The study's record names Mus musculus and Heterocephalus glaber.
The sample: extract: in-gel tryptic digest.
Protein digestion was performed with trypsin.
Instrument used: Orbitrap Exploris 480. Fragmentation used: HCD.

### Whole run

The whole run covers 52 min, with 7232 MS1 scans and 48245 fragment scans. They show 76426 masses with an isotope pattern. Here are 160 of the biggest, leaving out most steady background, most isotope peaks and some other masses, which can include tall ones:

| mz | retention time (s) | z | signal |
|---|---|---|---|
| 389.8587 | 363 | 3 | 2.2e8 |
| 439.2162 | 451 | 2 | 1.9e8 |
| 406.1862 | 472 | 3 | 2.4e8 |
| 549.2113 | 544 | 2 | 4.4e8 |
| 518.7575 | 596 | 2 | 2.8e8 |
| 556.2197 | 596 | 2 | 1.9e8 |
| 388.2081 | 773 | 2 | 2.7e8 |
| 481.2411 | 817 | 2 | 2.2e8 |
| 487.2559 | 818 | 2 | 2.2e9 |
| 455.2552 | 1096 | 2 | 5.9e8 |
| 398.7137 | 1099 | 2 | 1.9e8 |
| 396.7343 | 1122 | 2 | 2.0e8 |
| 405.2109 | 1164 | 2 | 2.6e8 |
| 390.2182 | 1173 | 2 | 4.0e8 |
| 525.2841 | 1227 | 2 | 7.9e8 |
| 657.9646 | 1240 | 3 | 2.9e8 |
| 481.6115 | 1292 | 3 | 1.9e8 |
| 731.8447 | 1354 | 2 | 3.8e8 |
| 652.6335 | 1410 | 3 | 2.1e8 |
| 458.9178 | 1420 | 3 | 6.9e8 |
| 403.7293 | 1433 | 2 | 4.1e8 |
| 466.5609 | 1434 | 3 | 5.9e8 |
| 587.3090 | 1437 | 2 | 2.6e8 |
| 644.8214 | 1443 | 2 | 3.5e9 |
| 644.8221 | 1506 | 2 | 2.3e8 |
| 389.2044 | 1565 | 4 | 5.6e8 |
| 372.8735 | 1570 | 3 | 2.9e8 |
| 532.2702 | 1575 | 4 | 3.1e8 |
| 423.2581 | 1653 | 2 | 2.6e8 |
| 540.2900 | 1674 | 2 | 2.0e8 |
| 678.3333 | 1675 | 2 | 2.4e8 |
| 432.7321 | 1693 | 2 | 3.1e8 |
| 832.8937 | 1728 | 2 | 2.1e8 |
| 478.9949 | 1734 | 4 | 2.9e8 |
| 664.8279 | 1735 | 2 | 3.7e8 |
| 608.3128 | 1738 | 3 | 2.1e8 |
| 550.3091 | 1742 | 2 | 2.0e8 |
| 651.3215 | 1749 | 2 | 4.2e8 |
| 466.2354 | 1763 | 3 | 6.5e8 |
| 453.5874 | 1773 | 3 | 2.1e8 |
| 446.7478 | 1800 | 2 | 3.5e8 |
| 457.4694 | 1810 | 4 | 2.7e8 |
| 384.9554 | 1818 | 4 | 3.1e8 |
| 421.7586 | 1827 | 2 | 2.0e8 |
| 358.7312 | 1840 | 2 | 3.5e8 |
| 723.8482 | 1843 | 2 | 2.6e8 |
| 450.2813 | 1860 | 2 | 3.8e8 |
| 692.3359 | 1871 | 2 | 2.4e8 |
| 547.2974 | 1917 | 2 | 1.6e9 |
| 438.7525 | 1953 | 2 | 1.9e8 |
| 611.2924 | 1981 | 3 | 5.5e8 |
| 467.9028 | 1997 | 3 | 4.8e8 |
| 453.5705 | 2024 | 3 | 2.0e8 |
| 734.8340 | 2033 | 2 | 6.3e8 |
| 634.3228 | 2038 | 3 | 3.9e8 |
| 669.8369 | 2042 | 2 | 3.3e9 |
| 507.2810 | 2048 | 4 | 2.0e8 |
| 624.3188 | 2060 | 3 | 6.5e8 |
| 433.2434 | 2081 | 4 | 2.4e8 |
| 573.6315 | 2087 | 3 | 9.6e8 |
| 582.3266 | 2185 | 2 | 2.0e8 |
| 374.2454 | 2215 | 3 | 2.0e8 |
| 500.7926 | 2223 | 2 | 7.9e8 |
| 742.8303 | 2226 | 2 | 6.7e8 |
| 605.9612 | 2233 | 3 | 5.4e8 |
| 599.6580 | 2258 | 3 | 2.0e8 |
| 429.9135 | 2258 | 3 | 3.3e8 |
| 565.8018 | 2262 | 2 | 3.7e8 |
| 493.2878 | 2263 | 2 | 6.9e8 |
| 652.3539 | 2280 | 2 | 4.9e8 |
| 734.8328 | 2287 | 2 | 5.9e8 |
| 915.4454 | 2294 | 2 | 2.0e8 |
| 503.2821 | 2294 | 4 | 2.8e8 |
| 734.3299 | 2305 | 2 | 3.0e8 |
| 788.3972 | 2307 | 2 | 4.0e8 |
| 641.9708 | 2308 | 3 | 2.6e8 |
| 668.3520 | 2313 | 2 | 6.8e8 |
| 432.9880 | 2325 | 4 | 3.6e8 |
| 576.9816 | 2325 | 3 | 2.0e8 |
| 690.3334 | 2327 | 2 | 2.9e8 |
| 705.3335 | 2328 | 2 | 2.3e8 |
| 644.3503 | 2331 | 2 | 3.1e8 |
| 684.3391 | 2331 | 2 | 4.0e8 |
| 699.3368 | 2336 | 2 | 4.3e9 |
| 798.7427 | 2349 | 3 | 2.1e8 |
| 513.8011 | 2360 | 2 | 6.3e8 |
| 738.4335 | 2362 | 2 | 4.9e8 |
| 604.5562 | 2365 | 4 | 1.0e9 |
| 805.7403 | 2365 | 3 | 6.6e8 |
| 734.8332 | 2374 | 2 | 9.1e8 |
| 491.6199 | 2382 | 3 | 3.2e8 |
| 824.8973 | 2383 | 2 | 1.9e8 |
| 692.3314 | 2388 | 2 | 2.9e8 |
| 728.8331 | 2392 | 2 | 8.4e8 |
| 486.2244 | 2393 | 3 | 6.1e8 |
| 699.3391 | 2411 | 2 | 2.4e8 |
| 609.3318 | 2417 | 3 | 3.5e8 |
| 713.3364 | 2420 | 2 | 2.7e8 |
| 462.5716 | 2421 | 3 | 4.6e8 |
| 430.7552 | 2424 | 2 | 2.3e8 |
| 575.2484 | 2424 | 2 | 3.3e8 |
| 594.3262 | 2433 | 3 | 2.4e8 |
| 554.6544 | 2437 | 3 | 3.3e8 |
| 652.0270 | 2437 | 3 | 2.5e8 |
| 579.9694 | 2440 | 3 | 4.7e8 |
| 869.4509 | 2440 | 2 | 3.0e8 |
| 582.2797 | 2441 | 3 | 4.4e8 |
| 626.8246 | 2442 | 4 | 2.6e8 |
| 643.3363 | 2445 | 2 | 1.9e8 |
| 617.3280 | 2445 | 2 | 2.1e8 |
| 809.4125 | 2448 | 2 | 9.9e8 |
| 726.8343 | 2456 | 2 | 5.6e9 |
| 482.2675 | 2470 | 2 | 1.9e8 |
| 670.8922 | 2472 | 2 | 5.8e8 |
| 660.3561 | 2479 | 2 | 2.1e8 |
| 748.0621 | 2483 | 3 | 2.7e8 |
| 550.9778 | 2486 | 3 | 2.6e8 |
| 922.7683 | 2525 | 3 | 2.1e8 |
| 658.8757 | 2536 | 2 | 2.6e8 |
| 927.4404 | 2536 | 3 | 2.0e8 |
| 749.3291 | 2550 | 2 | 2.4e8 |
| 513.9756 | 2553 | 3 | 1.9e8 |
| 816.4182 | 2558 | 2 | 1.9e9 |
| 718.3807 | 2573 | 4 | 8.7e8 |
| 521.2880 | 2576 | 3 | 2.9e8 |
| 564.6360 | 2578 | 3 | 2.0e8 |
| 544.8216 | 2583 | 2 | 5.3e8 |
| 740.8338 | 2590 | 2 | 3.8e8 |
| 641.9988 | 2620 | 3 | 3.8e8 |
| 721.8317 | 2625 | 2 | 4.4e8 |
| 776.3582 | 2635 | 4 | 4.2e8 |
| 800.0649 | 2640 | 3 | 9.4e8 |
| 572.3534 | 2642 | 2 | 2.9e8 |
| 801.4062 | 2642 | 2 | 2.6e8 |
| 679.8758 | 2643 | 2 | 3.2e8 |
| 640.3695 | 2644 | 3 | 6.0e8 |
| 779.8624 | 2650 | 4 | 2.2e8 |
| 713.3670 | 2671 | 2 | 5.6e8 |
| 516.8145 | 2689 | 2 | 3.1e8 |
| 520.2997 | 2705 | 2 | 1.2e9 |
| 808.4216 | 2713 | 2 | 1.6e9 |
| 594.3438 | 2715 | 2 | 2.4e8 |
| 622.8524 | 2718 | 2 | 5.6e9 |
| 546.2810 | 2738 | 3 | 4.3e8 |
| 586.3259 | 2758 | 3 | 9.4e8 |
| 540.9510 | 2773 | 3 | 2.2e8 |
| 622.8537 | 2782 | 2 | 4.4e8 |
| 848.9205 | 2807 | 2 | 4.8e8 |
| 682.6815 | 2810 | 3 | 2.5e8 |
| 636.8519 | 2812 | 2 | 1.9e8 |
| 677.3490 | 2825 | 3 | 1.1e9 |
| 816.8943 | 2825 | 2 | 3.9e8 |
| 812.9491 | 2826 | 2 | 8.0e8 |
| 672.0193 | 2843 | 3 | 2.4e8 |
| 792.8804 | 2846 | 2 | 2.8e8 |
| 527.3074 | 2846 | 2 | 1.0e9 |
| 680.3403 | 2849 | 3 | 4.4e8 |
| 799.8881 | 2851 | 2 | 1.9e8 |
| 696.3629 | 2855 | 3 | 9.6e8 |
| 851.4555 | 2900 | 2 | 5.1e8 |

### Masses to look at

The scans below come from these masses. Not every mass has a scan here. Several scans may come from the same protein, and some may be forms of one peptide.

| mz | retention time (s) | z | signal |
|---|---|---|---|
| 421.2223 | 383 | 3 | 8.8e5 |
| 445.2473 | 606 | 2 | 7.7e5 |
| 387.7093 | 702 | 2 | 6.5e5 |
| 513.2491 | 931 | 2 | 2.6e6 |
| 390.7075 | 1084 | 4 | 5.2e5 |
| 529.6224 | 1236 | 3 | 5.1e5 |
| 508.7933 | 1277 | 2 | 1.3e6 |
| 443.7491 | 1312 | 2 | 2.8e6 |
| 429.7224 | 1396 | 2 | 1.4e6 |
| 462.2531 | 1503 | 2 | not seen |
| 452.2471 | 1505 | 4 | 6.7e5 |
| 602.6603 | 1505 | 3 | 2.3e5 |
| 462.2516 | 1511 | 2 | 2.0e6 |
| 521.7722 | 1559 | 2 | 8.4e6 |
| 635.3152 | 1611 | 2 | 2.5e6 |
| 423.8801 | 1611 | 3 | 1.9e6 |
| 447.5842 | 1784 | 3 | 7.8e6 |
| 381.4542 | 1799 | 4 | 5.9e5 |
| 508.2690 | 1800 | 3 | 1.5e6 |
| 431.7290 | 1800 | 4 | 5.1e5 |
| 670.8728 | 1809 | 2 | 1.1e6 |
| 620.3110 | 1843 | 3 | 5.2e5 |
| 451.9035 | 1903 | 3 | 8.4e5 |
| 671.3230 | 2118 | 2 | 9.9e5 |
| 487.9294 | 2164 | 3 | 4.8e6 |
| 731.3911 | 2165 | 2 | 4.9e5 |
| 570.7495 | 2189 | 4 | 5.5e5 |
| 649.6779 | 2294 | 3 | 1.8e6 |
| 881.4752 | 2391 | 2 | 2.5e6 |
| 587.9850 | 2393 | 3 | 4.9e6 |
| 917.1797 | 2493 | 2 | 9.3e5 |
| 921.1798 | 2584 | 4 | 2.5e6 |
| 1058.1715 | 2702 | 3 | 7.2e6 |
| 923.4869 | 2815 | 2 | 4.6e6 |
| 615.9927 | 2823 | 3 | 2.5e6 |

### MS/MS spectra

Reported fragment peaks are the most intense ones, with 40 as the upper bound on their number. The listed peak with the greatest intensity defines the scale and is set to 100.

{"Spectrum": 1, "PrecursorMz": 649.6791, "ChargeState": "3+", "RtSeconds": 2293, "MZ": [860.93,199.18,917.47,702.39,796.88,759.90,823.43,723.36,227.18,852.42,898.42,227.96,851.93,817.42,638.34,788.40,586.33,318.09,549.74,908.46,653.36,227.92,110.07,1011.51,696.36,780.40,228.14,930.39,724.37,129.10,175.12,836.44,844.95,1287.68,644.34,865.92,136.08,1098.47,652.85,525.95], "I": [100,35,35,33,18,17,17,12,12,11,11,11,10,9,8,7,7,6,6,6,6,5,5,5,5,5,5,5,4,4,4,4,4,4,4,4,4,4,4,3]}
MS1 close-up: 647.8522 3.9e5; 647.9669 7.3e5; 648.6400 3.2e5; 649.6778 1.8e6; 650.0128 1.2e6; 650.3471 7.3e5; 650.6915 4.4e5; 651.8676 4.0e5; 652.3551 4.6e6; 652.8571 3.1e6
Identified fragments: y1-H2O (129.10), imm(Y) (136.08), a2 (199.18), b2 (227.18), internal SDD (318.09), b11 2+ (644.34), y10 2+ (652.85), y10 2+ isotope (653.36), y11 2+ (702.39), y12 2+ (759.90), y13 2+ (817.42), y6 (823.43), b14 2+ (836.44), y14-H2O 2+ (851.93), y14-NH3 2+ (852.42), y14 2+ (860.93), y15-H2O 2+ (908.46), y15 2+ (917.47)
Best match: ILSDDVPIRDYRIDEK
Probability: 0.99
Lower-ranked matches: none

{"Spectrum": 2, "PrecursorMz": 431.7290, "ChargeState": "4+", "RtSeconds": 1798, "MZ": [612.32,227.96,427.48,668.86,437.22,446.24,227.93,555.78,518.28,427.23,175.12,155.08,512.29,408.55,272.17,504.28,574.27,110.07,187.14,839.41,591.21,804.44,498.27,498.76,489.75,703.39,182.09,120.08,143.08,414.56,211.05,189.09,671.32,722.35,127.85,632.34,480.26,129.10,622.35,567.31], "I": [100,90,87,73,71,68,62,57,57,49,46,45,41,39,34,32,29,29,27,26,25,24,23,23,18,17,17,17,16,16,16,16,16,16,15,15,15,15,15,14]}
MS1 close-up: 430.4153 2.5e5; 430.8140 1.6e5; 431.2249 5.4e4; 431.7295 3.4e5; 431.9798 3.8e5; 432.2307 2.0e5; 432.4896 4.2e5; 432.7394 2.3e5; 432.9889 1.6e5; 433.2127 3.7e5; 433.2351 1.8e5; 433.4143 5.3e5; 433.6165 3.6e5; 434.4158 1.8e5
Identified fragments: imm(H) (110.07), imm(F) (120.08), y1 (175.12), b2-H2O (182.09), internal ST (189.09), y10 3+ (408.55), prec-H2O 4+ (427.23), prec-NH3 4+ (427.48), y3 (437.22), y11 3+ (446.24), y8-NH3 2+ (489.75), y8 2+ (498.27), b10-H2O 2+ (518.28), y9 2+ (555.78), y4 (574.27), y10 2+ (612.32), y11 2+ (668.86), y5 (671.32), y7 (839.41)
Best match: QASTLIDRPAPHFDR
Probability: 0.99
Lower-ranked matches: none

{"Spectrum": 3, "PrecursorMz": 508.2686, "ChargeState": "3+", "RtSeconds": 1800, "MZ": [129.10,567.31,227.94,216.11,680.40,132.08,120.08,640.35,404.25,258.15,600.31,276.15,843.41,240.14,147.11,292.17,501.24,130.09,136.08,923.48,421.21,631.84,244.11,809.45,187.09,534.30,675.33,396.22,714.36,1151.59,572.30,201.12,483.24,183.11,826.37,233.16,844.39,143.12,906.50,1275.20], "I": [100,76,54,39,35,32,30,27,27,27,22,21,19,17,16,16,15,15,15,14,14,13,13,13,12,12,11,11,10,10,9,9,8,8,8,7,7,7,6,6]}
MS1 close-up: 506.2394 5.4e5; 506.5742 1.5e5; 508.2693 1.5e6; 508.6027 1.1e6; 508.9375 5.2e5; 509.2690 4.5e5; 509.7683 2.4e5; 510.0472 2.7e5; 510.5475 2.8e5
Identified fragments: y1-H2O (129.10), y1-NH3 (130.09), imm(Y) (136.08), y1 (147.11), a2 (216.11), b2 (244.11), y2-H2O (258.15), y2 (276.15), internal YK (292.17), y6-H2O 2+ (396.22), y3 (404.25), internal YKE (421.21), b4-H2O (483.24), b4 (501.24), internal ELYK (534.30), y4 (567.31), b5 (600.31), y10-NH3 2+ (631.84), y10 2+ (640.35), y5 (680.40), b6 (714.36), y6 (809.45), b7-NH3 (826.37), b7 (843.41), y7 (923.48), y9 (1151.59)
Best match: GWKEVNELYKEK
Probability: 0.99
Lower-ranked matches: none

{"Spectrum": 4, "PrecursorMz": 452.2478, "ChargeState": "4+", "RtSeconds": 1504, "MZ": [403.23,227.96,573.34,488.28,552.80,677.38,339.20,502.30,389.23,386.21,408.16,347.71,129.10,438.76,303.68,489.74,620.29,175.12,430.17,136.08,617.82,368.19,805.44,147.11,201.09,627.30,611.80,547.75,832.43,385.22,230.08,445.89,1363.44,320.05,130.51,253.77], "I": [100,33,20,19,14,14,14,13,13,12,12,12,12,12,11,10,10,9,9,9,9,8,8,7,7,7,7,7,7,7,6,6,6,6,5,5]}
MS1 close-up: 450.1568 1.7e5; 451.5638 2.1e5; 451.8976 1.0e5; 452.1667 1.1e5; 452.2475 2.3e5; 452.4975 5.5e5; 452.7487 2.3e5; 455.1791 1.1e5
Identified fragments: y1-H2O (129.10), y1 (147.11), internal AE (201.09), b5 2+ (303.68), b6 2+ (339.20), y3-H2O (385.22), y3-NH3 (386.21), y3 (403.23), b9 2+ (488.28), y4 (502.30), b10 2+ (552.80), y5 (573.34), b6 (677.38), b7 (805.44)
Best match: RLQHAAQVAEEAVQQK
Probability: 0.99
Lower-ranked matches: none

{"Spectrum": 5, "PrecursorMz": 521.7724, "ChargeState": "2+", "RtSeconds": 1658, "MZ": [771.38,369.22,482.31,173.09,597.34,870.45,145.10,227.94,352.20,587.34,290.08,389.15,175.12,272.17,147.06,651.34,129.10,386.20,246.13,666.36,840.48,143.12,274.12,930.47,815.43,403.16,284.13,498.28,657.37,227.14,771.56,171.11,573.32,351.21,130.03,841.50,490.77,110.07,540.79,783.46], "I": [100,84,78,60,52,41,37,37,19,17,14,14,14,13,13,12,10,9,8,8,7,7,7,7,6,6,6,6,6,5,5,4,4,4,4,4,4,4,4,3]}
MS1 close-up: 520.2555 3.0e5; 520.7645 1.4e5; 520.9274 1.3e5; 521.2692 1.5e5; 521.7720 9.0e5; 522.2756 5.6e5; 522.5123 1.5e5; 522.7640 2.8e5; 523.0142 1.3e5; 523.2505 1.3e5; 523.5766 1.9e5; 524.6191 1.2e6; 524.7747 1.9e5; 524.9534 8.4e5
Identified fragments: a2 (145.10), b2 (173.09), y1 (175.12), internal IC(cam)-CO (246.13), internal IC(cam) (274.12), y3-H2O (351.21), y3-NH3 (352.20), y3 (369.22), internal IC(cam)D (389.15), y4 (482.31), y5 (597.34), y7 (870.45)
Best match: TAIC(cam)DIPPR
Probability: 0.99
Lower-ranked matches: none

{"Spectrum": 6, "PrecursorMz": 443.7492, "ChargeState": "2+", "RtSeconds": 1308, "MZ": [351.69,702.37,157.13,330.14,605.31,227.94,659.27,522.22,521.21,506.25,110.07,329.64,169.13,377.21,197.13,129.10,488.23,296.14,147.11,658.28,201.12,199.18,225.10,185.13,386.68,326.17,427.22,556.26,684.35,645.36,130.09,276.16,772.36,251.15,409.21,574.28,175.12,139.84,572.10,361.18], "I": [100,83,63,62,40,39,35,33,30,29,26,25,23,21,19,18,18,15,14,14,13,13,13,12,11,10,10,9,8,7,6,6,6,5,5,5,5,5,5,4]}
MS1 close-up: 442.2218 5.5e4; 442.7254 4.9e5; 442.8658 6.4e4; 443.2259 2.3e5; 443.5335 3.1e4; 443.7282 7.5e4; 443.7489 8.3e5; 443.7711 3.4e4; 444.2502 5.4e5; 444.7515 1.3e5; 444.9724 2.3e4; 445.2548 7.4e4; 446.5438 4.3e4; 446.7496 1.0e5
Identified fragments: y1-H2O (129.10), y1-NH3 (130.09), y1 (147.11), a2 (157.13), internal PV-CO (169.13), b2 (185.13), internal PV (197.13), y2 (276.16), internal PVE (326.17), y6 2+ (351.69), y3 (377.21), internal PVET (427.22), y4-H2O (488.23), y4 (506.25), internal PVETE (556.26), y5 (605.31), y6-H2O (684.35), y6 (702.37)
Best match: ALPVETEK
Probability: 0.99
Lower-ranked matches: none

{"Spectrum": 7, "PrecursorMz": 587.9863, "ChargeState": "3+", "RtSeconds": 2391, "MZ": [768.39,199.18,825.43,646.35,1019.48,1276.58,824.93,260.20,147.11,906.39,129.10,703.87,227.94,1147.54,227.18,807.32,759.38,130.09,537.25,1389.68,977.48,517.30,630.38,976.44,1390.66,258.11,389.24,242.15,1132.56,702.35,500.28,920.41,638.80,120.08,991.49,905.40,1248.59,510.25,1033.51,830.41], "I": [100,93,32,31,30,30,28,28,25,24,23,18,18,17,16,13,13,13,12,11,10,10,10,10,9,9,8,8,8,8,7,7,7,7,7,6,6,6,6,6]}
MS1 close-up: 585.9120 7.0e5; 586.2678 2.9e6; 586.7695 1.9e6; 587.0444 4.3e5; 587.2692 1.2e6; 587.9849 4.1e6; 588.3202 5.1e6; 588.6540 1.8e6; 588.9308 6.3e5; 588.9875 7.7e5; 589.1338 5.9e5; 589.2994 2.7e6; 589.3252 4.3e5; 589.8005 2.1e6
Identified fragments: y1-H2O (129.10), y1-NH3 (130.09), y1 (147.11), a2 (199.18), b2 (227.18), internal IQ (242.15), internal QE (258.11), y2 (260.20), y3 (389.24), y4-NH3 (500.28), y4 (517.30), y5 (630.38), y11 2+ (646.35), y12 2+ (703.87), y13-H2O 2+ (759.38), y13 2+ (768.39), y14 2+ (824.93), y14 2+ isotope (825.43)
Best match: LIEDGRGYEVIQEIK
Probability: 0.99
Lower-ranked matches: none

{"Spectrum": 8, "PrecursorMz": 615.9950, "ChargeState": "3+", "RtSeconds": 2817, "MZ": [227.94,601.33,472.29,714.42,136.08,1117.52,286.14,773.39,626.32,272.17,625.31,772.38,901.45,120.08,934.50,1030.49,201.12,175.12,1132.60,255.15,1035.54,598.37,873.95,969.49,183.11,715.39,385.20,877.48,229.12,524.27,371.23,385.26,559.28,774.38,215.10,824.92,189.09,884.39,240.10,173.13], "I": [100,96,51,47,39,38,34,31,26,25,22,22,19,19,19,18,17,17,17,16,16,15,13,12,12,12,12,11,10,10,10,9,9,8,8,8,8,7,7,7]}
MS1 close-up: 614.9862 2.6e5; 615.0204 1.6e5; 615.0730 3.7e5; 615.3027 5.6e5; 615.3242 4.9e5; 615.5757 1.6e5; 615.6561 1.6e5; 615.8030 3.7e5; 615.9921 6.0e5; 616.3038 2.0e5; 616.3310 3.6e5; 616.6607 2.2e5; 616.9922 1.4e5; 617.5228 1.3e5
Identified fragments: imm(Y) (136.08), y1 (175.12), a2 (201.12), internal VD (215.10), b2 (229.12), y2-NH3 (255.15), y2 (272.17), b3 (286.14), y3 (385.26), y4 (472.29), y5 (601.33), y6 (714.42), y7 (877.48), y8 (934.50), b10 (969.49), y9 (1035.54), y10 (1132.60)
Best match: LDGLVDTPTGYIESLPR
Probability: 0.99
Lower-ranked matches: none

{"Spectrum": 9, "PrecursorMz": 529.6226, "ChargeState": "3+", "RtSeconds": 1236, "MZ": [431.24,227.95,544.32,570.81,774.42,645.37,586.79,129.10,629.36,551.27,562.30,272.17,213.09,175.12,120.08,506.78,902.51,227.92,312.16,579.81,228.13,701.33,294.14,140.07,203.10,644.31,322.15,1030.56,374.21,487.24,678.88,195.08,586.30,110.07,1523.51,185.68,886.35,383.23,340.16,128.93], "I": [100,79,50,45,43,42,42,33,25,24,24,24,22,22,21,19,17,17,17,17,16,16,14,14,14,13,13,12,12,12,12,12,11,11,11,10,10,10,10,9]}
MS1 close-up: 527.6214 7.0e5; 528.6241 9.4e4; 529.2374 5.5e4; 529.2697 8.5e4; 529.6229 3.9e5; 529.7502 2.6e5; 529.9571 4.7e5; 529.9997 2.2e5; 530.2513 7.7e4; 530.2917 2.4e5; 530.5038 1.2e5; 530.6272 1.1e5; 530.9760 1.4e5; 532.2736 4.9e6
Identified fragments: y1 (175.12), a2 (203.10), b2-H2O (213.09), internal VQ (228.13), b3-H2O (312.16), y3 (374.21), y4 (431.24), y9-H2O 2+ (506.78), y5 (544.32), y10-H2O 2+ (570.81), y10 2+ (579.81), y11 2+ (629.36), y6 (645.37), y12 2+ (678.88), y7 (774.42), y8 (902.51), y9 (1030.56)
Best match: ETVVQQKETLGAQR
Probability: 0.99
Lower-ranked matches: none

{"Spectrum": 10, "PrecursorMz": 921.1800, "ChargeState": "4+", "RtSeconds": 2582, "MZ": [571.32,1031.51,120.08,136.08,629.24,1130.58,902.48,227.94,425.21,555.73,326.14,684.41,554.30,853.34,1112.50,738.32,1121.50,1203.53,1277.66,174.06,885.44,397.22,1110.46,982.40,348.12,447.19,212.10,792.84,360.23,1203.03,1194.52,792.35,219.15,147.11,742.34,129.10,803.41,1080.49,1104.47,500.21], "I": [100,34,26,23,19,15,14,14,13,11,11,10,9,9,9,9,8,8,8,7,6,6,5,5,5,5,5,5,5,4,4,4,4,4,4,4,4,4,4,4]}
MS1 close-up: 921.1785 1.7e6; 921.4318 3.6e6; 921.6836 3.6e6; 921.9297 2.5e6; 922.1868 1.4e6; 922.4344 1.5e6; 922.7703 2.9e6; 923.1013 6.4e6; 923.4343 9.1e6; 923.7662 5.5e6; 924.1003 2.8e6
Identified fragments: imm(F) (120.08), y1-H2O (129.10), imm(Y) (136.08), y1 (147.11), internal PN (212.10), b9 2+ (555.73), b10 2+ (629.24), b6 (738.32), b13 2+ (792.35), b13 2+ isotope (792.84), b7 (853.34), y7-NH3 (885.44), y7 (902.48), b8 (982.40), y8 (1031.51), b9 (1110.46), b19-H2O 2+ (1112.50), b19 2+ (1121.50), y9 (1130.58), b20-NH3 2+ (1194.52), b20 2+ (1203.03), b20 2+ isotope (1203.53), y10 (1277.66)
Best match: M(diox)SMKEVDEQM(ox)LNVQNKNSSYFVEWIPNNMK
Probability: 0.20
Lower-ranked matches: MSM(diox)KEVDEQM(ox)LNVQNKNSSYFVEWIPNNMK (confidence 0.15)
Positional isomers that this scan does not fully resolve.

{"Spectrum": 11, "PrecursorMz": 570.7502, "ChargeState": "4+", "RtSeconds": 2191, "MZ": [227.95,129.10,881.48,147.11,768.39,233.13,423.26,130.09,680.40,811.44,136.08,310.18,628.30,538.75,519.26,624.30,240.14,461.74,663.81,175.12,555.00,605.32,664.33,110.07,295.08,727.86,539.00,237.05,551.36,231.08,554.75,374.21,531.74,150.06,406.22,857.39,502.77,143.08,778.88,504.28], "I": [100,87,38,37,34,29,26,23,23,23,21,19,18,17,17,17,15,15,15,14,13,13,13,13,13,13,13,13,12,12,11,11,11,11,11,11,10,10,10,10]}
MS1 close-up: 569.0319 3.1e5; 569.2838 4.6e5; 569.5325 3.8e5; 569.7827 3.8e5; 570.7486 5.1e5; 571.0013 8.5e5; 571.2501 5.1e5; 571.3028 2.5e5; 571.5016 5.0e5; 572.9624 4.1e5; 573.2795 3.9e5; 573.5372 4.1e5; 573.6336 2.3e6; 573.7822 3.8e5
Identified fragments: y1-H2O (129.10), y1-NH3 (130.09), imm(Y) (136.08), y1 (147.11), b2-CH4SO (231.08), b2 (295.08), y2 (310.18), y6 2+ (406.22), y3 (423.26), y7-H2O 2+ (461.74), y13 3+ (519.26), y4 (551.36), prec-CH4SO 4+ (554.75), prec-CH4SO 4+ isotope (555.00), y16 3+ (624.30), y10 2+ (628.30), y11 2+ (663.81), y5 (680.40), y12 2+ (727.86), y6 (811.44)
Best match: M(ox)M(ox)DGEETKAAEDEMEKLYK
Probability: 0.99
Lower-ranked matches: none

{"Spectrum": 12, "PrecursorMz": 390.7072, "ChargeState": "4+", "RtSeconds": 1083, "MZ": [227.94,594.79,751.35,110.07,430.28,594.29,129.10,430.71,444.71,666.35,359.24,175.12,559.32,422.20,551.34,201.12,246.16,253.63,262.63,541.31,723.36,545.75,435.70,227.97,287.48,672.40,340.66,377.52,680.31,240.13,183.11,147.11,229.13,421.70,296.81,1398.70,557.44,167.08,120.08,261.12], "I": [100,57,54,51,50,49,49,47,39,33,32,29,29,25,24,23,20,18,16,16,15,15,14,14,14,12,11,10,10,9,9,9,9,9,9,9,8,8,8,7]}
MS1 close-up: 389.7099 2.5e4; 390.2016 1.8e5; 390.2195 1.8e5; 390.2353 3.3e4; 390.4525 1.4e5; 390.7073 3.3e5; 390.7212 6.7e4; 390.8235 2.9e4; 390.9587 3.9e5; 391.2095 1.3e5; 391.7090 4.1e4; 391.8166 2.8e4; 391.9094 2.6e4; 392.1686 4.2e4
Identified fragments: imm(H) (110.07), y1 (175.12), y2 (246.16), b7 3+ (296.81), b5 2+ (340.66), y3 (359.24), b9 3+ (377.52), y4 (430.28), b7-H2O 2+ (435.70), b7 2+ (444.71), y5-H2O (541.31), y5 (559.32), y6 (672.40), b5 (680.31), a6 (723.36), b6 (751.35)
Best match: EREHQAHLEALAR
Probability: 0.99
Lower-ranked matches: none

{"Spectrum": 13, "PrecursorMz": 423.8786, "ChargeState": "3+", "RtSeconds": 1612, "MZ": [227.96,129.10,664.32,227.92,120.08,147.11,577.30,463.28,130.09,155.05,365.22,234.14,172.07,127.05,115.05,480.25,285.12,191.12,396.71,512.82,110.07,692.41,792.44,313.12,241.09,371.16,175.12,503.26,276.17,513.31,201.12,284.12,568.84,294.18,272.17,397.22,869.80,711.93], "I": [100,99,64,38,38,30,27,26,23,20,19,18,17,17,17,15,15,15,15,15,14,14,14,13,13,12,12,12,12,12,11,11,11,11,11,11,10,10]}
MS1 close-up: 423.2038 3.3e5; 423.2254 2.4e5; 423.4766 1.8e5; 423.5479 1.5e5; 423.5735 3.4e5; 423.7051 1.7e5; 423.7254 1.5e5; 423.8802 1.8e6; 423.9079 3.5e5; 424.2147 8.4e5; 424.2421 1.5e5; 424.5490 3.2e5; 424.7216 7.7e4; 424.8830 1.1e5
Identified fragments: imm(F) (120.08), y1-H2O (129.10), y1-NH3 (130.09), y1 (147.11), b2-NH3 (155.05), b2 (172.07), b3-H2O (241.09), y2-H2O (276.17), internal PDA (284.12), y2 (294.18), b4-NH3 (313.12), y3 (365.22), internal SPDA (371.16), y7 2+ (396.71), y4 (480.25), y5 (577.30), y6 (664.32), y7 (792.44)
Best match: GNSAFKSPDAFK selected as M+1
Probability: 0.90
Lower-ranked matches: none

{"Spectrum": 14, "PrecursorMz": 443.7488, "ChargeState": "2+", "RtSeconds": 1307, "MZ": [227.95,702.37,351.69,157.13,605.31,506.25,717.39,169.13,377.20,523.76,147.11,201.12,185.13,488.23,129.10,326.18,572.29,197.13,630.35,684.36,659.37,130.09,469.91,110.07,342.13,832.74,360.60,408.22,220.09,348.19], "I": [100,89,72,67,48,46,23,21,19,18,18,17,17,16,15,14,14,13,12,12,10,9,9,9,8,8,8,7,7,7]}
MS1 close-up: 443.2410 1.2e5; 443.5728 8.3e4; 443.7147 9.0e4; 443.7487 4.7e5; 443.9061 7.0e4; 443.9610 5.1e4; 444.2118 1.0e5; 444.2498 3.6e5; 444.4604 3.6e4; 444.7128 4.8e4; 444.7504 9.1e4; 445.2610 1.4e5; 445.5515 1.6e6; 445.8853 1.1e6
Same precursor as scan 6 and at about the same time. Shared peaks include scan 6's b2, y1, y3, y4, y5, y6 and y6 2+.
Identified fragments: y1-H2O (129.10), y1-NH3 (130.09), y1 (147.11), a2 (157.13), internal PV-CO (169.13), b2 (185.13), internal PV (197.13), y6 2+ (351.69), y3 (377.20), y4-H2O (488.23), y4 (506.25), y5 (605.31), y6-H2O (684.36), y6 (702.37)
Best match: ALPVETEK
Probability: 0.99
Lower-ranked matches: none

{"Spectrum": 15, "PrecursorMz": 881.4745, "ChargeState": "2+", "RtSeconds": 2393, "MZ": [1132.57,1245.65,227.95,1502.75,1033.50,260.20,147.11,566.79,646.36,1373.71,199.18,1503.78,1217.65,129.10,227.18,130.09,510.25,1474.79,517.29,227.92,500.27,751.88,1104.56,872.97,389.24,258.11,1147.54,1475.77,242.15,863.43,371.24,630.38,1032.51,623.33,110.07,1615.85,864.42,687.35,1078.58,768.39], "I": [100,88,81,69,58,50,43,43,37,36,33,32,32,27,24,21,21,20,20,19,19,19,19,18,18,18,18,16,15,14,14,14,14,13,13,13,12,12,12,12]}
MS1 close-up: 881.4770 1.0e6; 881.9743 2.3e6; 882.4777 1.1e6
Same neutral mass as scan 7, in a different charge state and at about the same time. Shared peaks include that scan's b2, y1, y2, y3, y4, y5, y11 2+ and y13 2+.
Identified fragments: y1-H2O (129.10), y1-NH3 (130.09), y1 (147.11), a2 (199.18), b2 (227.18), internal IQ (242.15), internal QE (258.11), y2 (260.20), y3-H2O (371.24), y3 (389.24), y4-NH3 (500.27), y4 (517.29), b10 2+ (566.79), b11 2+ (623.33), y5 (630.38), y11 2+ (646.36), b12 2+ (687.35), b13 2+ (751.88), y13 2+ (768.39), prec-NH3 2+ (872.97), b9 (1033.50), y9 (1078.58), b10 (1132.57), y10-NH3 (1217.65), b11 (1245.65), b12 (1373.71), b13 (1502.75), b14 (1615.85)
Best match: LIEDGRGYEVIQEIK
Probability: 0.99
Lower-ranked matches: none

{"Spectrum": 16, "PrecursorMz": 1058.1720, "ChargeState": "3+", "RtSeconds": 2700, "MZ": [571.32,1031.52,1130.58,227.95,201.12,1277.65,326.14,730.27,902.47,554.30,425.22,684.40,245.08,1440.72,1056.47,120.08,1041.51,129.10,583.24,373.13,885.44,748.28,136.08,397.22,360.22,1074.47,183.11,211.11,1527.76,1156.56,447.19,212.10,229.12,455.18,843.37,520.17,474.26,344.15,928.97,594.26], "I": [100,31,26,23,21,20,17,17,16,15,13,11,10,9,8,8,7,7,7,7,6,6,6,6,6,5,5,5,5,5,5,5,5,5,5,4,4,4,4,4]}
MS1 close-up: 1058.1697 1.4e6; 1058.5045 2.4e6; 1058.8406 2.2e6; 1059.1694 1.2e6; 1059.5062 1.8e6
Identified fragments: imm(F) (120.08), y1-H2O (129.10), imm(Y) (136.08), a2 (201.12), b2-H2O (211.11), internal PN (212.10), b2 (229.12), internal DE (245.08), b3-H2O (326.14), b3 (344.15), b4-H2O (455.18), internal DEQM(ox) (520.17), b5-H2O (583.24), b6-H2O (730.27), b6 (748.28), b7-H2O (843.37), y7-NH3 (885.44), y7 (902.47), y15 2+ (928.97), y8 (1031.52), y17-NH3 2+ (1041.51), b9-H2O (1056.47), b9 (1074.47), y9 (1130.58), y19 2+ (1156.56), y10 (1277.65), y11 (1440.72), y12 (1527.76)
Best match: EVDEQM(ox)LNVQNKNSSYFVEWIPNNMK
Probability: 0.90
Lower-ranked matches: none

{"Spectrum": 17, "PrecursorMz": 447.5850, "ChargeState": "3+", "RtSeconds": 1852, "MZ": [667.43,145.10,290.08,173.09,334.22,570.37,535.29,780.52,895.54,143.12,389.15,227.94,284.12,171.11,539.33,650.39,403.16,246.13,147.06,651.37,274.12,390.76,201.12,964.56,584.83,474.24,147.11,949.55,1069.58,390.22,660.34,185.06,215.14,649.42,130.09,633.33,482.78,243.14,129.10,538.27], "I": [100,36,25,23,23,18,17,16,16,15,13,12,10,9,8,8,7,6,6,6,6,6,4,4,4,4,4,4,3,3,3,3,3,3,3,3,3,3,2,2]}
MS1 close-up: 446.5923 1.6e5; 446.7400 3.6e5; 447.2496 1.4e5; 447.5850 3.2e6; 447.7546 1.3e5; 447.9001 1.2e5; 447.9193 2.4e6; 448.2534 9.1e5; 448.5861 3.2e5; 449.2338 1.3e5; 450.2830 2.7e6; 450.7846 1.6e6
Compared with scan 5, the neutral mass is about 298.20 Da heavier. The peaks in common include that scan's b2. Moved by the same mass: scan 5's y3 to 667.43 (y6 here), y5 to 895.54 (y8 here).
Identified fragments: y1-H2O (129.10), y1-NH3 (130.09), internal GL-CO (143.12), a2 (145.10), y1 (147.11), internal GL (171.11), b2 (173.09), internal IC(cam)-CO (246.13), internal IC(cam) (274.12), y6 2+ (334.22), internal IC(cam)D (389.15), y10 3+ (390.22), y7 2+ (390.76), y5 (570.37), y10 2+ (584.83), y6 (667.43), y8 (895.54)
Best match: TAIC(cam)DIPPRGLK
Probability: 0.99
Lower-ranked matches: none

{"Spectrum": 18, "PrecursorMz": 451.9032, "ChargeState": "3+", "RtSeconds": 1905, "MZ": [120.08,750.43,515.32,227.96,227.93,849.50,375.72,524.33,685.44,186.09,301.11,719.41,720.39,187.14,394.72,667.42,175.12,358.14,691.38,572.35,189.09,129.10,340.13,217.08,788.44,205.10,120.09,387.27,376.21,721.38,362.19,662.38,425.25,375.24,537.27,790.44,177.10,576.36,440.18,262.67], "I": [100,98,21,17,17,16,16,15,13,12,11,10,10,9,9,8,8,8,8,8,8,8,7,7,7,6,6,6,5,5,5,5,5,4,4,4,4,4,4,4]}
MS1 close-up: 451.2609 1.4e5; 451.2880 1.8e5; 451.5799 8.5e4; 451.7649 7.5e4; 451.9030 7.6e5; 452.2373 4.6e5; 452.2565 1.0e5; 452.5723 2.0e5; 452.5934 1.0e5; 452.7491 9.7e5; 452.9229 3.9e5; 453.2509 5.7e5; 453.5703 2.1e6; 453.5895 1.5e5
Identified fragments: imm(F) (120.08), y1 (175.12), a2 (177.10), internal GQ (186.09), b2 (205.10), y4 2+ (262.67), internal DGQ (301.11), internal GDGQ (358.14), y6 2+ (375.72), y3 (387.27), y7 2+ (425.25), y4 (524.33), y6 (750.43), y7 (849.50)
Best match: FGDGQVPEHVLR
Probability: 0.99
Lower-ranked matches: none

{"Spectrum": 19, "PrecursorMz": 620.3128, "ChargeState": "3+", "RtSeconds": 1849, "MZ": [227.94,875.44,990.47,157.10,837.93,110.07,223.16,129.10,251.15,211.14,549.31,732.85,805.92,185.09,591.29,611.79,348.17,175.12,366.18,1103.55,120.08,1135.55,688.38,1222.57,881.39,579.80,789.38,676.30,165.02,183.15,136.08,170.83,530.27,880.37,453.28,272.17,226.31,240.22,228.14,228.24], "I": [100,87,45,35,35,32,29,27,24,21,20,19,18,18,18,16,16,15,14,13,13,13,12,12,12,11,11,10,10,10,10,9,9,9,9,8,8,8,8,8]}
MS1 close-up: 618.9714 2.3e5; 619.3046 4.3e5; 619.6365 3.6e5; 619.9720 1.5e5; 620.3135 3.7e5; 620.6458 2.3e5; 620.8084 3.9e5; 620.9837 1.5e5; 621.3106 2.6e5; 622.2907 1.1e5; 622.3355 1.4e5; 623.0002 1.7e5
Identified fragments: y1-H2O (129.10), a2 (157.10), b2 (185.09), y11 2+ (611.79), y12 2+ (676.30), y13 2+ (732.85), y14 2+ (789.38), y15-CH4SO 2+ (805.92), y15 2+ (837.93), y10 (1135.55), y11 (1222.57)
Best match: SPPLLESPDASRESM(ox)VK
Probability: 0.90
Lower-ranked matches: none

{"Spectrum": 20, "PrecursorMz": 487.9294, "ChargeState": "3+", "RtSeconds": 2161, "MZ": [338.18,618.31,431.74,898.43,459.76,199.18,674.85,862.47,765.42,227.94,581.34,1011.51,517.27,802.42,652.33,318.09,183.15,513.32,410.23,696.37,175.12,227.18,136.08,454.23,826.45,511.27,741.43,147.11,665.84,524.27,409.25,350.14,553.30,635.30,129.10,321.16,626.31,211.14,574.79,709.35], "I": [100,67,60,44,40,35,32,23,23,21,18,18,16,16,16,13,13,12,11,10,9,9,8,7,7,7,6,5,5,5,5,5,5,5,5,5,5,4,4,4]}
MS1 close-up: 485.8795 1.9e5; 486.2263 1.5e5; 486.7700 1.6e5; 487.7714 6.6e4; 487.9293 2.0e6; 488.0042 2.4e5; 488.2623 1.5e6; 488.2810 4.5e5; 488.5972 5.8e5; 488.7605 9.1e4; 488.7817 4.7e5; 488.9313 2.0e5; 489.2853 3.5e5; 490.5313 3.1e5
Compared with scan 1, the neutral mass is about 485.25 Da lighter. The peaks in common include that scan's b2. Moved by the same mass, divided by the ion's charge: that scan's y6 to 338.18 (y2 here), y10 2+ to 410.23 (y6 2+ here), y11 2+ to 459.76 (y7 2+ here), y12 2+ to 517.27 (y8 2+ here), y13 2+ to 574.79 (y9 2+ here).
Identified fragments: imm(Y) (136.08), y1 (175.12), internal PI-CO (183.15), a2 (199.18), internal PI (211.14), b2 (227.18), internal SDD (318.09), y2-NH3 (321.16), y2 (338.18), y6 2+ (410.23), y7 2+ (459.76), y8 2+ (517.27), y9 2+ (574.79), y10 2+ (618.31), y11-H2O 2+ (665.84), y11 2+ (674.85), y6-NH3 (802.42)
Best match: ILSDDVPIRDYR
Probability: 0.99
Lower-ranked matches: none

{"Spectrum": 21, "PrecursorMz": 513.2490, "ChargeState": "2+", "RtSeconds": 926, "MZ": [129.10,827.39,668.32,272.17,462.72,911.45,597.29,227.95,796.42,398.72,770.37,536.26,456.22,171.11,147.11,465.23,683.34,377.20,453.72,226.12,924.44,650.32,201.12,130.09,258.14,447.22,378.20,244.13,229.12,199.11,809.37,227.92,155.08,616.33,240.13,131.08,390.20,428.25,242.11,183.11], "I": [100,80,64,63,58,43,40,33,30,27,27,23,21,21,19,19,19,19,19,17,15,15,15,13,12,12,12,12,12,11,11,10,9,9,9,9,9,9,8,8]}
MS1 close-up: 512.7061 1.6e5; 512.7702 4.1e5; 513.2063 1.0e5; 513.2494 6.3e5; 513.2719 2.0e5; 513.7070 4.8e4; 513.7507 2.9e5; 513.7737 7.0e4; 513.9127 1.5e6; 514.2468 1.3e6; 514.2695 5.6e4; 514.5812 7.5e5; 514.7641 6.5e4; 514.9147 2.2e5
Identified fragments: y1-H2O (129.10), y1-NH3 (130.09), y1 (147.11), a2 (171.11), b2 (199.11), internal PGS (242.11), y4 (378.20), y5-H2O (447.22), y10-H2O 2+ (453.72), y10 2+ (462.72), y5 (465.23), y6 (536.26), y7 (683.34), y8 (770.37), y9-H2O (809.37), y9 (827.39), y10 (924.44)
Best match: TPGSFASSGSK
Probability: 0.99
Lower-ranked matches: none

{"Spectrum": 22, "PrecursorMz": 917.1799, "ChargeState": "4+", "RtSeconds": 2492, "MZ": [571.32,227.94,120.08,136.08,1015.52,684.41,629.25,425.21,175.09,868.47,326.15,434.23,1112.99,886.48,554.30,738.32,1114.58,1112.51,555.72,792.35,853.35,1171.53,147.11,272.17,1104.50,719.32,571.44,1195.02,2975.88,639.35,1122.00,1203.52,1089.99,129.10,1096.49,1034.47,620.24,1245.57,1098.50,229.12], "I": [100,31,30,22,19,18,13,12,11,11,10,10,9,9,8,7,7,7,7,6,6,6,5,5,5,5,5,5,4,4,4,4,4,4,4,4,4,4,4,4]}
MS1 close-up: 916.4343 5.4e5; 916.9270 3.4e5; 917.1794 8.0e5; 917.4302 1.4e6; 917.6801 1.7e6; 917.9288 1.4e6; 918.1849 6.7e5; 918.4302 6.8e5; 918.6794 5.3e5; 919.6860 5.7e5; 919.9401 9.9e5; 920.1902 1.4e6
Identified fragments: imm(F) (120.08), y1-H2O (129.10), imm(Y) (136.08), y1 (147.11), b9 2+ (555.72), b6 (738.32), b7 (853.35), b19-H2O 2+ (1104.50), b20 2+ (1195.02)
Best match: MSM(diox)KEVDEQMLNVQNKNSSYFVEWIPNNMK
Probability: 0.20
Lower-ranked matches: M(diox)SMKEVDEQMLNVQNKNSSYFVEWIPNNMK (confidence 0.15)
Positional isomers that this scan does not fully resolve.

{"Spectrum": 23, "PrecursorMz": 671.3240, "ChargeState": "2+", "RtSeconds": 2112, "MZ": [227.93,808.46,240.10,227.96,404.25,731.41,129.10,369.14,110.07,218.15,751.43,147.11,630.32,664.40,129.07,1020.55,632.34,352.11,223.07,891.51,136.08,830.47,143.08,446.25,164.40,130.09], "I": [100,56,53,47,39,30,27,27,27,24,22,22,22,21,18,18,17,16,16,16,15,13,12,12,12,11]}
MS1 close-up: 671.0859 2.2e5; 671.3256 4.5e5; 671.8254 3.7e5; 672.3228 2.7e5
Identified fragments: y1-H2O (129.10), y1-NH3 (130.09), y1 (147.11), y2 (218.15), b2-H2O (240.10), b3-H2O (369.14), y4 (404.25), y6 (664.40), y8 (808.46), y10-CH4SO (1020.55)
Best match: EQEM(ox)GSFLSVAK
Probability: 0.98
Lower-ranked matches: none

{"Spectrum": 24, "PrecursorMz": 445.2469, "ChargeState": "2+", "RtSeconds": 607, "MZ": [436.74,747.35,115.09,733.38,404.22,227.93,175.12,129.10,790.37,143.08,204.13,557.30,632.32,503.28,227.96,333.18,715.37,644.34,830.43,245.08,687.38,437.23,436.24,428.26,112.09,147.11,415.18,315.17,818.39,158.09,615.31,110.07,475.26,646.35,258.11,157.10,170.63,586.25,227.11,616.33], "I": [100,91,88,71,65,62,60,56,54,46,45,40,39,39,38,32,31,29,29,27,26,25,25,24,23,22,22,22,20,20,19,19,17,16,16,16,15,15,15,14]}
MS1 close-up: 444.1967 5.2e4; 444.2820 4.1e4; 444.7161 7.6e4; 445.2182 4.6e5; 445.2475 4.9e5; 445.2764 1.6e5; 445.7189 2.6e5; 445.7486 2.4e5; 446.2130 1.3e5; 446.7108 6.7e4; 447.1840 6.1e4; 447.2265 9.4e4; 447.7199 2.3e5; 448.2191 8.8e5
Identified fragments: imm(R-NH3) (112.09), y1-NH3 (158.09), y1 (175.12), b2-NH3 (227.11), y6-NH3 2+ (315.17), y3 (333.18), b4 (428.26), prec-H2O 2+ (436.24), prec-NH3 2+ (436.74), b5 (557.30), b6 (644.34), y6 (646.35), a7 (687.38), b7 (715.37), y7 (733.38)
Best match: RSALESAR
Probability: 0.99
Lower-ranked matches: none
Probable second peptide in the scan: AADEVAEGK, 2+, precursor 445.22. Ions: b2 (143.08), y1 (147.11), y2 (204.13), b3 (258.11), y4 (404.22), y5 (503.28), y6 (632.32), y7 (747.35), y8 (818.39)

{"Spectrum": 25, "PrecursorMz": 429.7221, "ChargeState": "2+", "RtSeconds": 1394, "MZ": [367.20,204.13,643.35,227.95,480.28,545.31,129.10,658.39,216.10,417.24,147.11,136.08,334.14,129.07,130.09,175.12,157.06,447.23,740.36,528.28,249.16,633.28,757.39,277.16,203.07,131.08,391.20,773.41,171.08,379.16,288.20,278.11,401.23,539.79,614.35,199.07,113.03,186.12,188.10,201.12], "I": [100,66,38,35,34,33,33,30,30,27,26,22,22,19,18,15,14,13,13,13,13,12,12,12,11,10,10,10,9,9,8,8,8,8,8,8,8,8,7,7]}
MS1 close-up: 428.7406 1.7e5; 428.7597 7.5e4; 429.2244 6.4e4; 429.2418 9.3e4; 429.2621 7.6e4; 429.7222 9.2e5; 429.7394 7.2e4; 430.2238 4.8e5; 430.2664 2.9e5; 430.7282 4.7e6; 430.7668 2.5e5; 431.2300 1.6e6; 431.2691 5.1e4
Identified fragments: y1-H2O (129.10), y1-NH3 (130.09), imm(Y) (136.08), y1 (147.11), y2-H2O (186.12), a2 (188.10), b2-NH3 (199.07), y2 (204.13), b2 (216.10), internal YL-CO (249.16), internal YL (277.16), internal NY (278.11), y3 (367.20), b3 (379.16), internal NYL (391.20), y4 (480.28), y5 (643.35), y6-NH3 (740.36), y6 (757.39)
Best match: TNYLYGK
Probability: 0.99
Lower-ranked matches: none

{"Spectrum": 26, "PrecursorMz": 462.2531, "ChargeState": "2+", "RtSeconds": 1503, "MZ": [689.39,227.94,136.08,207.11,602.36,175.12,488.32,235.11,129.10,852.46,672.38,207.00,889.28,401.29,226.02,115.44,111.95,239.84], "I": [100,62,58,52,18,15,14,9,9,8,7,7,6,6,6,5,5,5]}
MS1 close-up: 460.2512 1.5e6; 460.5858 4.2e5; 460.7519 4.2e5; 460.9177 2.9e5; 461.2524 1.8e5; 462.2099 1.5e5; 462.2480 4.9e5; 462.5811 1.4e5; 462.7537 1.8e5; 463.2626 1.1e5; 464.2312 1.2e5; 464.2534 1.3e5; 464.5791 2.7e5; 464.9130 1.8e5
Identified fragments: imm(Y) (136.08), y1 (175.12), a2 (207.11), b2 (235.11), y3 (401.29), y4 (488.32), y5 (602.36), y6-NH3 (672.38), y6 (689.39), y7 (852.46)
Best match: AYSNSIIR
Probability: 0.99
Lower-ranked matches: none

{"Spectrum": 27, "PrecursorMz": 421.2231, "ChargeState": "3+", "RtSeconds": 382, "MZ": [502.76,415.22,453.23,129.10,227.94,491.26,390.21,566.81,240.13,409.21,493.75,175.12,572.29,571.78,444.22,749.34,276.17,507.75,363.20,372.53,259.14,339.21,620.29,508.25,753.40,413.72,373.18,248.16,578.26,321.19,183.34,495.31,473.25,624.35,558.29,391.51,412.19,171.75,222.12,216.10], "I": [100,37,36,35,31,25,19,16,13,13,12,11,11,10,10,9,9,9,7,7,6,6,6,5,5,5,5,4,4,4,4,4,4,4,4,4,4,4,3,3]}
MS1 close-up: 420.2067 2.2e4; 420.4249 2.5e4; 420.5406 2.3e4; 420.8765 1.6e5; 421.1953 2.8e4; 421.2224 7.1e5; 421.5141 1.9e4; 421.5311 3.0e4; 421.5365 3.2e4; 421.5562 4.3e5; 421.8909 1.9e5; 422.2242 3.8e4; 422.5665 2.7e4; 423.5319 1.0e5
Identified fragments: y1 (175.12), internal TN (216.10), b2-H2O (240.13), b4-H2O 2+ (248.16), y2-NH3 (259.14), y2 (276.17), b3-H2O (339.21), y3-NH3 (373.18), y3 (390.21), prec-H2O 3+ (415.22), y7-H2O 2+ (444.22), y7 2+ (453.23), y4-H2O (473.25), y4 (491.26), b8 2+ (493.75), b4-H2O (495.31), y8 2+ (502.76), y9-NH3 2+ (558.29), y9 2+ (566.81), y5 (620.29), b5-H2O (624.35), y6 (749.34), b6-H2O (753.40)
Best match: EKVREETNTR
Probability: 0.99
Lower-ranked matches: none

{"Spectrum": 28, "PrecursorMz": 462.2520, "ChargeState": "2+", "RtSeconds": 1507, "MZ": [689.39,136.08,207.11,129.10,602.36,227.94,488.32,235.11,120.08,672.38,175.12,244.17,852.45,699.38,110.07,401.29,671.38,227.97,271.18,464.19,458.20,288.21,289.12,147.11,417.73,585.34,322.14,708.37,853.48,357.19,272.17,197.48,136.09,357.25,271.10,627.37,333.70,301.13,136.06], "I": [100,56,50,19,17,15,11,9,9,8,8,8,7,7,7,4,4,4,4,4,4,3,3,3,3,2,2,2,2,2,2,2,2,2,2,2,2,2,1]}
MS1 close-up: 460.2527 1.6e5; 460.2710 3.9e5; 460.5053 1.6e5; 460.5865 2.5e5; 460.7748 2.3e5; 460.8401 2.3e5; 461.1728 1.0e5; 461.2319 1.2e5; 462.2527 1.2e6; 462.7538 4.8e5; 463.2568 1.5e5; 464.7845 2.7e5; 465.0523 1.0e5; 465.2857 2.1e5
Same precursor as scan 26 and at about the same time. Shared peaks include scan 26's b2, y1, y3, y4, y5, y6 and y7.
Identified fragments: imm(Y) (136.08), y1 (175.12), a2 (207.11), b2 (235.11), y2-NH3 (271.18), y2 (288.21), internal SNS (289.12), b3 (322.14), y3 (401.29), y7-H2O 2+ (417.73), y4 (488.32), y5-NH3 (585.34), y5 (602.36), y6-H2O (671.38), y6-NH3 (672.38), y6 (689.39), y7 (852.45)
Best match: AYSNSIIR
Probability: 0.99
Lower-ranked matches: none

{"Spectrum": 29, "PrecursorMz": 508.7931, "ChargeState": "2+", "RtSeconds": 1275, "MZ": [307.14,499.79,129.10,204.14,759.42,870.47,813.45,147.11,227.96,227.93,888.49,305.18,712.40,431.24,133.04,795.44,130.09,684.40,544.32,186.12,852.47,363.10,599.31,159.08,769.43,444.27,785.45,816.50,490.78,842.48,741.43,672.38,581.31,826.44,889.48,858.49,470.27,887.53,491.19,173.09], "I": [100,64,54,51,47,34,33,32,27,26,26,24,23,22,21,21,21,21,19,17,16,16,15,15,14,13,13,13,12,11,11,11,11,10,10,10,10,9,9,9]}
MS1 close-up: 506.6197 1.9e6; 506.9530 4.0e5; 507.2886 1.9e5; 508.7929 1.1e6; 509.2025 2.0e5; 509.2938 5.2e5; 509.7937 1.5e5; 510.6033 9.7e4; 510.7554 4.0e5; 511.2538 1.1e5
Identified fragments: y1-H2O (129.10), y1-NH3 (130.09), y1 (147.11), a2 (173.09), y2-H2O (186.12), y2 (204.14), y3 (305.18), y8 2+ (444.27), b4 (470.27), prec-H2O 2+ (499.79), b5-H2O (581.31), b5 (599.31), a6 (684.40), b6 (712.40), a7 (785.45), b7-H2O (795.44), b7 (813.45), y7 (816.50), a8 (842.48), b8-H2O (852.47), b8 (870.47), y8 (887.53)
Best match: EAIRELTGK
Probability: 0.99
Lower-ranked matches: none
Probable second peptide in the scan: SAVSQLGQAR, 2+, precursor 508.78. Ions: b2 (159.08), y4 (431.24), y5 (544.32), y6 (672.38), y7 (759.42), y8 (858.49)

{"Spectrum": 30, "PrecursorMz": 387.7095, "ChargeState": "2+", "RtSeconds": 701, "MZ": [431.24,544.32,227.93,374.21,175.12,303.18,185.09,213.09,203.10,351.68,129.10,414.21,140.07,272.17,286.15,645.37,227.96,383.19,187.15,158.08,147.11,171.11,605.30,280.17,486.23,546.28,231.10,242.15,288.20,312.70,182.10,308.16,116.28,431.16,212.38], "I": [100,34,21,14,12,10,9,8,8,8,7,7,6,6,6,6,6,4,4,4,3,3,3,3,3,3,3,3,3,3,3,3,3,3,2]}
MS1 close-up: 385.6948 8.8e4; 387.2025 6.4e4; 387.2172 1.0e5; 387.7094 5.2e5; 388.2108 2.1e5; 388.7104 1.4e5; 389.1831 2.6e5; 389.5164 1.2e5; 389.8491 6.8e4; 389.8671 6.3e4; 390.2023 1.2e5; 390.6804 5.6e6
Against scan 9, the neutral mass is about 812.44 Da lighter. Shared peaks include scan 9's y1, y3, y4, y5 and y6.
Identified fragments: internal LG (171.11), y1 (175.12), a2 (203.10), b2-H2O (213.09), b2 (231.10), internal LGA (242.15), y2-NH3 (286.15), y2 (303.18), y3 (374.21), b4-H2O (383.19), y4-NH3 (414.21), y4 (431.24), y5 (544.32), y6 (645.37)
Best match: ETLGAQR
Probability: 0.99
Lower-ranked matches: none

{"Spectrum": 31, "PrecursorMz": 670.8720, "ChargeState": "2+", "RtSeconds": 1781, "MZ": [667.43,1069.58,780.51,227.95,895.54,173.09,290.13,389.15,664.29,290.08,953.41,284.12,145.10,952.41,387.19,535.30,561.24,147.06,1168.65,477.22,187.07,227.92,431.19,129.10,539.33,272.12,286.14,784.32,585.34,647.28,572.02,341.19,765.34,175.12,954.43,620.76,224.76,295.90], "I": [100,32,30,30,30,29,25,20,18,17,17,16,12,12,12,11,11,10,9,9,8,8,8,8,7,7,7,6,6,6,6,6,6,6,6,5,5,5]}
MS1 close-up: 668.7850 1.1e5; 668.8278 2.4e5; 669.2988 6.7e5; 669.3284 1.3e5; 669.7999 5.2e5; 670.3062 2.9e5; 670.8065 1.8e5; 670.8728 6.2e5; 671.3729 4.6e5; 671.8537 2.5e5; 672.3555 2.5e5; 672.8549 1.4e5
Same neutral mass as scan 17, at another charge. Shared peaks include that scan's b2, y6 and y8.
Identified fragments: y1-H2O (129.10), a2 (145.10), b2 (173.09), internal IC(cam)D (389.15), b5 (561.24), y6 (667.43), y7 (780.51), y8 (895.54), y10 (1168.65)
Best match: TAIC(cam)DIPPRGLK
Probability: 0.90
Lower-ranked matches: none

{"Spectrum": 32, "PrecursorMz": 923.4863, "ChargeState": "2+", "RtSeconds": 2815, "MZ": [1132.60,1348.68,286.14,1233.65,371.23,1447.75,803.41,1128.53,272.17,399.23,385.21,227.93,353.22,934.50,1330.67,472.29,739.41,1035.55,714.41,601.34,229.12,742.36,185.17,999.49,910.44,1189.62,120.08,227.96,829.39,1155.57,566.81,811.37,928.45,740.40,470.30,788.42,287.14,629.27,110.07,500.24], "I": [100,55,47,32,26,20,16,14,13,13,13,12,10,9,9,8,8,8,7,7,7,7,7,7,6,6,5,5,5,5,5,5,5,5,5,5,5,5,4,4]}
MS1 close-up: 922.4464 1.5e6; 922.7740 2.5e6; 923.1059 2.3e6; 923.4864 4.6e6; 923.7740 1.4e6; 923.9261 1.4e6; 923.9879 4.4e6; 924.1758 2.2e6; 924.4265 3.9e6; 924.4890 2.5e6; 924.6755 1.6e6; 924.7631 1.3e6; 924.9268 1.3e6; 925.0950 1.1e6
Same neutral mass as scan 8, at another charge and at about the same time. Shared peaks include scan 8's b3, y2, y4, y5, y6, y8, y9 and y10.
Identified fragments: b2 (229.12), y2 (272.17), b3 (286.14), a4 (371.23), internal DGLV (385.21), b4 (399.23), y4 (472.29), y10 2+ (566.81), y5 (601.34), y6 (714.41), y8 (934.50), y9 (1035.55), y10 (1132.60), y11 (1233.65), y12-H2O (1330.67), y12 (1348.68), y13 (1447.75)
Best match: LDGLVDTPTGYIESLPR
Probability: 0.99
Lower-ranked matches: none
Probable second peptide in the scan: AYHEQLSVAEITNAC(cam)FEPANQM(ox)VK, 3+, precursor 922.77. Ions: b5 (629.27), b6 (742.36), y7 (803.41), b7 (829.39), b8 (928.45), b9 (999.49), b10 (1128.53)

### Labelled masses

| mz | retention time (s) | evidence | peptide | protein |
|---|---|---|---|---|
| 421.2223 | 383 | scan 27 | EKVREETNTR | Ccdc177 |
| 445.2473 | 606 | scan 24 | RSALESAR | Ccdc177 |
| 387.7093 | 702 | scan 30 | ETLGAQR | Nptx2 |
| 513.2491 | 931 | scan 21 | TPGSFASSGSK | Interactor protein for cytohesin exchange factors 1 (G5BQ61) |
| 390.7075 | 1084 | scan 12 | EREHQAHLEALAR | Ccdc177 |
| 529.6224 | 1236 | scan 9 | ETVVQQKETLGAQR | Nptx2 |
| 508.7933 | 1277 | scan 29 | EAIRELTGK | Nptx2 |
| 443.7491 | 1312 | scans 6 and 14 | ALPVETEK | TROVE2 |
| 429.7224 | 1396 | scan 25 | TNYLYGK | Nptx2 |
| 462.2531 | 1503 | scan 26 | AYSNSIIR | Wdr13 |
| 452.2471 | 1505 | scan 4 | RLQHAAQVAEEAVQQK | Ccdc177 |
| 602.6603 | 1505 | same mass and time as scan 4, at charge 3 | RLQHAAQVAEEAVQQK | Ccdc177 |
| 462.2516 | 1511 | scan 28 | AYSNSIIR | Wdr13 |
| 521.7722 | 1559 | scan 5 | TAIC(cam)DIPPR | Tubulin beta chain-like (A0AAX6QPG3) |
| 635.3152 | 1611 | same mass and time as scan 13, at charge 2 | GNSAFKSPDAFK selected as M+1 | Nptx2 |
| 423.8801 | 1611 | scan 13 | GNSAFKSPDAFK selected as M+1 | Nptx2 |
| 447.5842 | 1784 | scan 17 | TAIC(cam)DIPPRGLK | Tubulin beta chain-like (A0AAX6QPG3) |
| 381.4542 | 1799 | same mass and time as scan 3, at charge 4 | GWKEVNELYKEK | TROVE2 |
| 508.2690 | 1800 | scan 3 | GWKEVNELYKEK | TROVE2 |
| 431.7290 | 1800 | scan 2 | QASTLIDRPAPHFDR | Epb41l2 |
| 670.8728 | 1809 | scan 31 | TAIC(cam)DIPPRGLK | Tubulin beta chain-like (A0AAX6QPG3) |
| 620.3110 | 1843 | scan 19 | SPPLLESPDASRESM(ox)VK | Snx17 |
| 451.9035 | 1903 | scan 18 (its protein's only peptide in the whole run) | FGDGQVPEHVLR | Dalrd3 (rests on one peptide) |
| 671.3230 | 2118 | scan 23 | EQEM(ox)GSFLSVAK | Lap3 |
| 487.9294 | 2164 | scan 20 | ILSDDVPIRDYR | RAD23A |
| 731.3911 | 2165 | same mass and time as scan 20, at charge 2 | ILSDDVPIRDYR | RAD23A |
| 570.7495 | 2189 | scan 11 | M(ox)M(ox)DGEETKAAEDEMEKLYK | Interactor protein for cytohesin exchange factors 1 (G5BQ61) |
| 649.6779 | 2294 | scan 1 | ILSDDVPIRDYRIDEK | RAD23A |
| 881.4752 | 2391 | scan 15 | LIEDGRGYEVIQEIK | TROVE2 |
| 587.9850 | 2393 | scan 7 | LIEDGRGYEVIQEIK | TROVE2 |
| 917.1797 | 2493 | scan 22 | MSM(diox)KEVDEQMLNVQNKNSSYFVEWIPNNMK (only a guess) | Tubulin beta chain-like (A0AAX6QPG3), if the peptide is right |
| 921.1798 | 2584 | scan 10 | M(diox)SMKEVDEQM(ox)LNVQNKNSSYFVEWIPNNMK (only a guess) | Tubulin beta chain-like (A0AAX6QPG3), if the peptide is right |
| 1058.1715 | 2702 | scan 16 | EVDEQM(ox)LNVQNKNSSYFVEWIPNNMK | Tubulin beta chain-like (A0AAX6QPG3) |
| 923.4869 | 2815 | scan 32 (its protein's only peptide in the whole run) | LDGLVDTPTGYIESLPR | Nap1l1 (rests on one peptide) |
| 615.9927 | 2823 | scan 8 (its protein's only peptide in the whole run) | LDGLVDTPTGYIESLPR | Nap1l1 (rests on one peptide) |

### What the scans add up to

- Scans 1 and 20: 2 peptides of UV excision repair protein RAD23 (RAD23A, A0A0N8ETH4, Heterocephalus glaber). These scans cover residues 54-69 of its 362 residues.
- Scans 3, 6, 7, 14 and 15: 3 peptides of RNA-binding protein RO60 (TROVE2, G5ASG4, Heterocephalus glaber). These scans cover residues 64-78 and 205-224 of its 538 residues.
- Scans 4, 12, 24 and 27: 4 peptides of Coiled-coil domain-containing protein 177 (Ccdc177, Q3UHB8, Mus musculus). These scans cover residues 577-589, 594-609, 661-668 and 679-688 of its 706 residues.
- Scans 5, 16, 17 and 31: 3 peptides of Tubulin beta chain-like (LOC101699451, A0AAX6QPG3, Heterocephalus glaber). These scans cover residues 128-165 of its 248 residues. Scans 10 and 22 may belong here too.
- Scans 9, 13, 25, 29 and 30: 5 peptides of Neuronal pentraxin-2 (Nptx2, O70340, Mus musculus). These scans cover residues 69-91, 213-224 and 231-237 of its 429 residues.
- Scans 11 and 21: 2 peptides of Interactor protein for cytohesin exchange factors 1 (GW7_13377, G5BQ61, Heterocephalus glaber). These scans cover residues 195-205 and 288-306 of its 422 residues.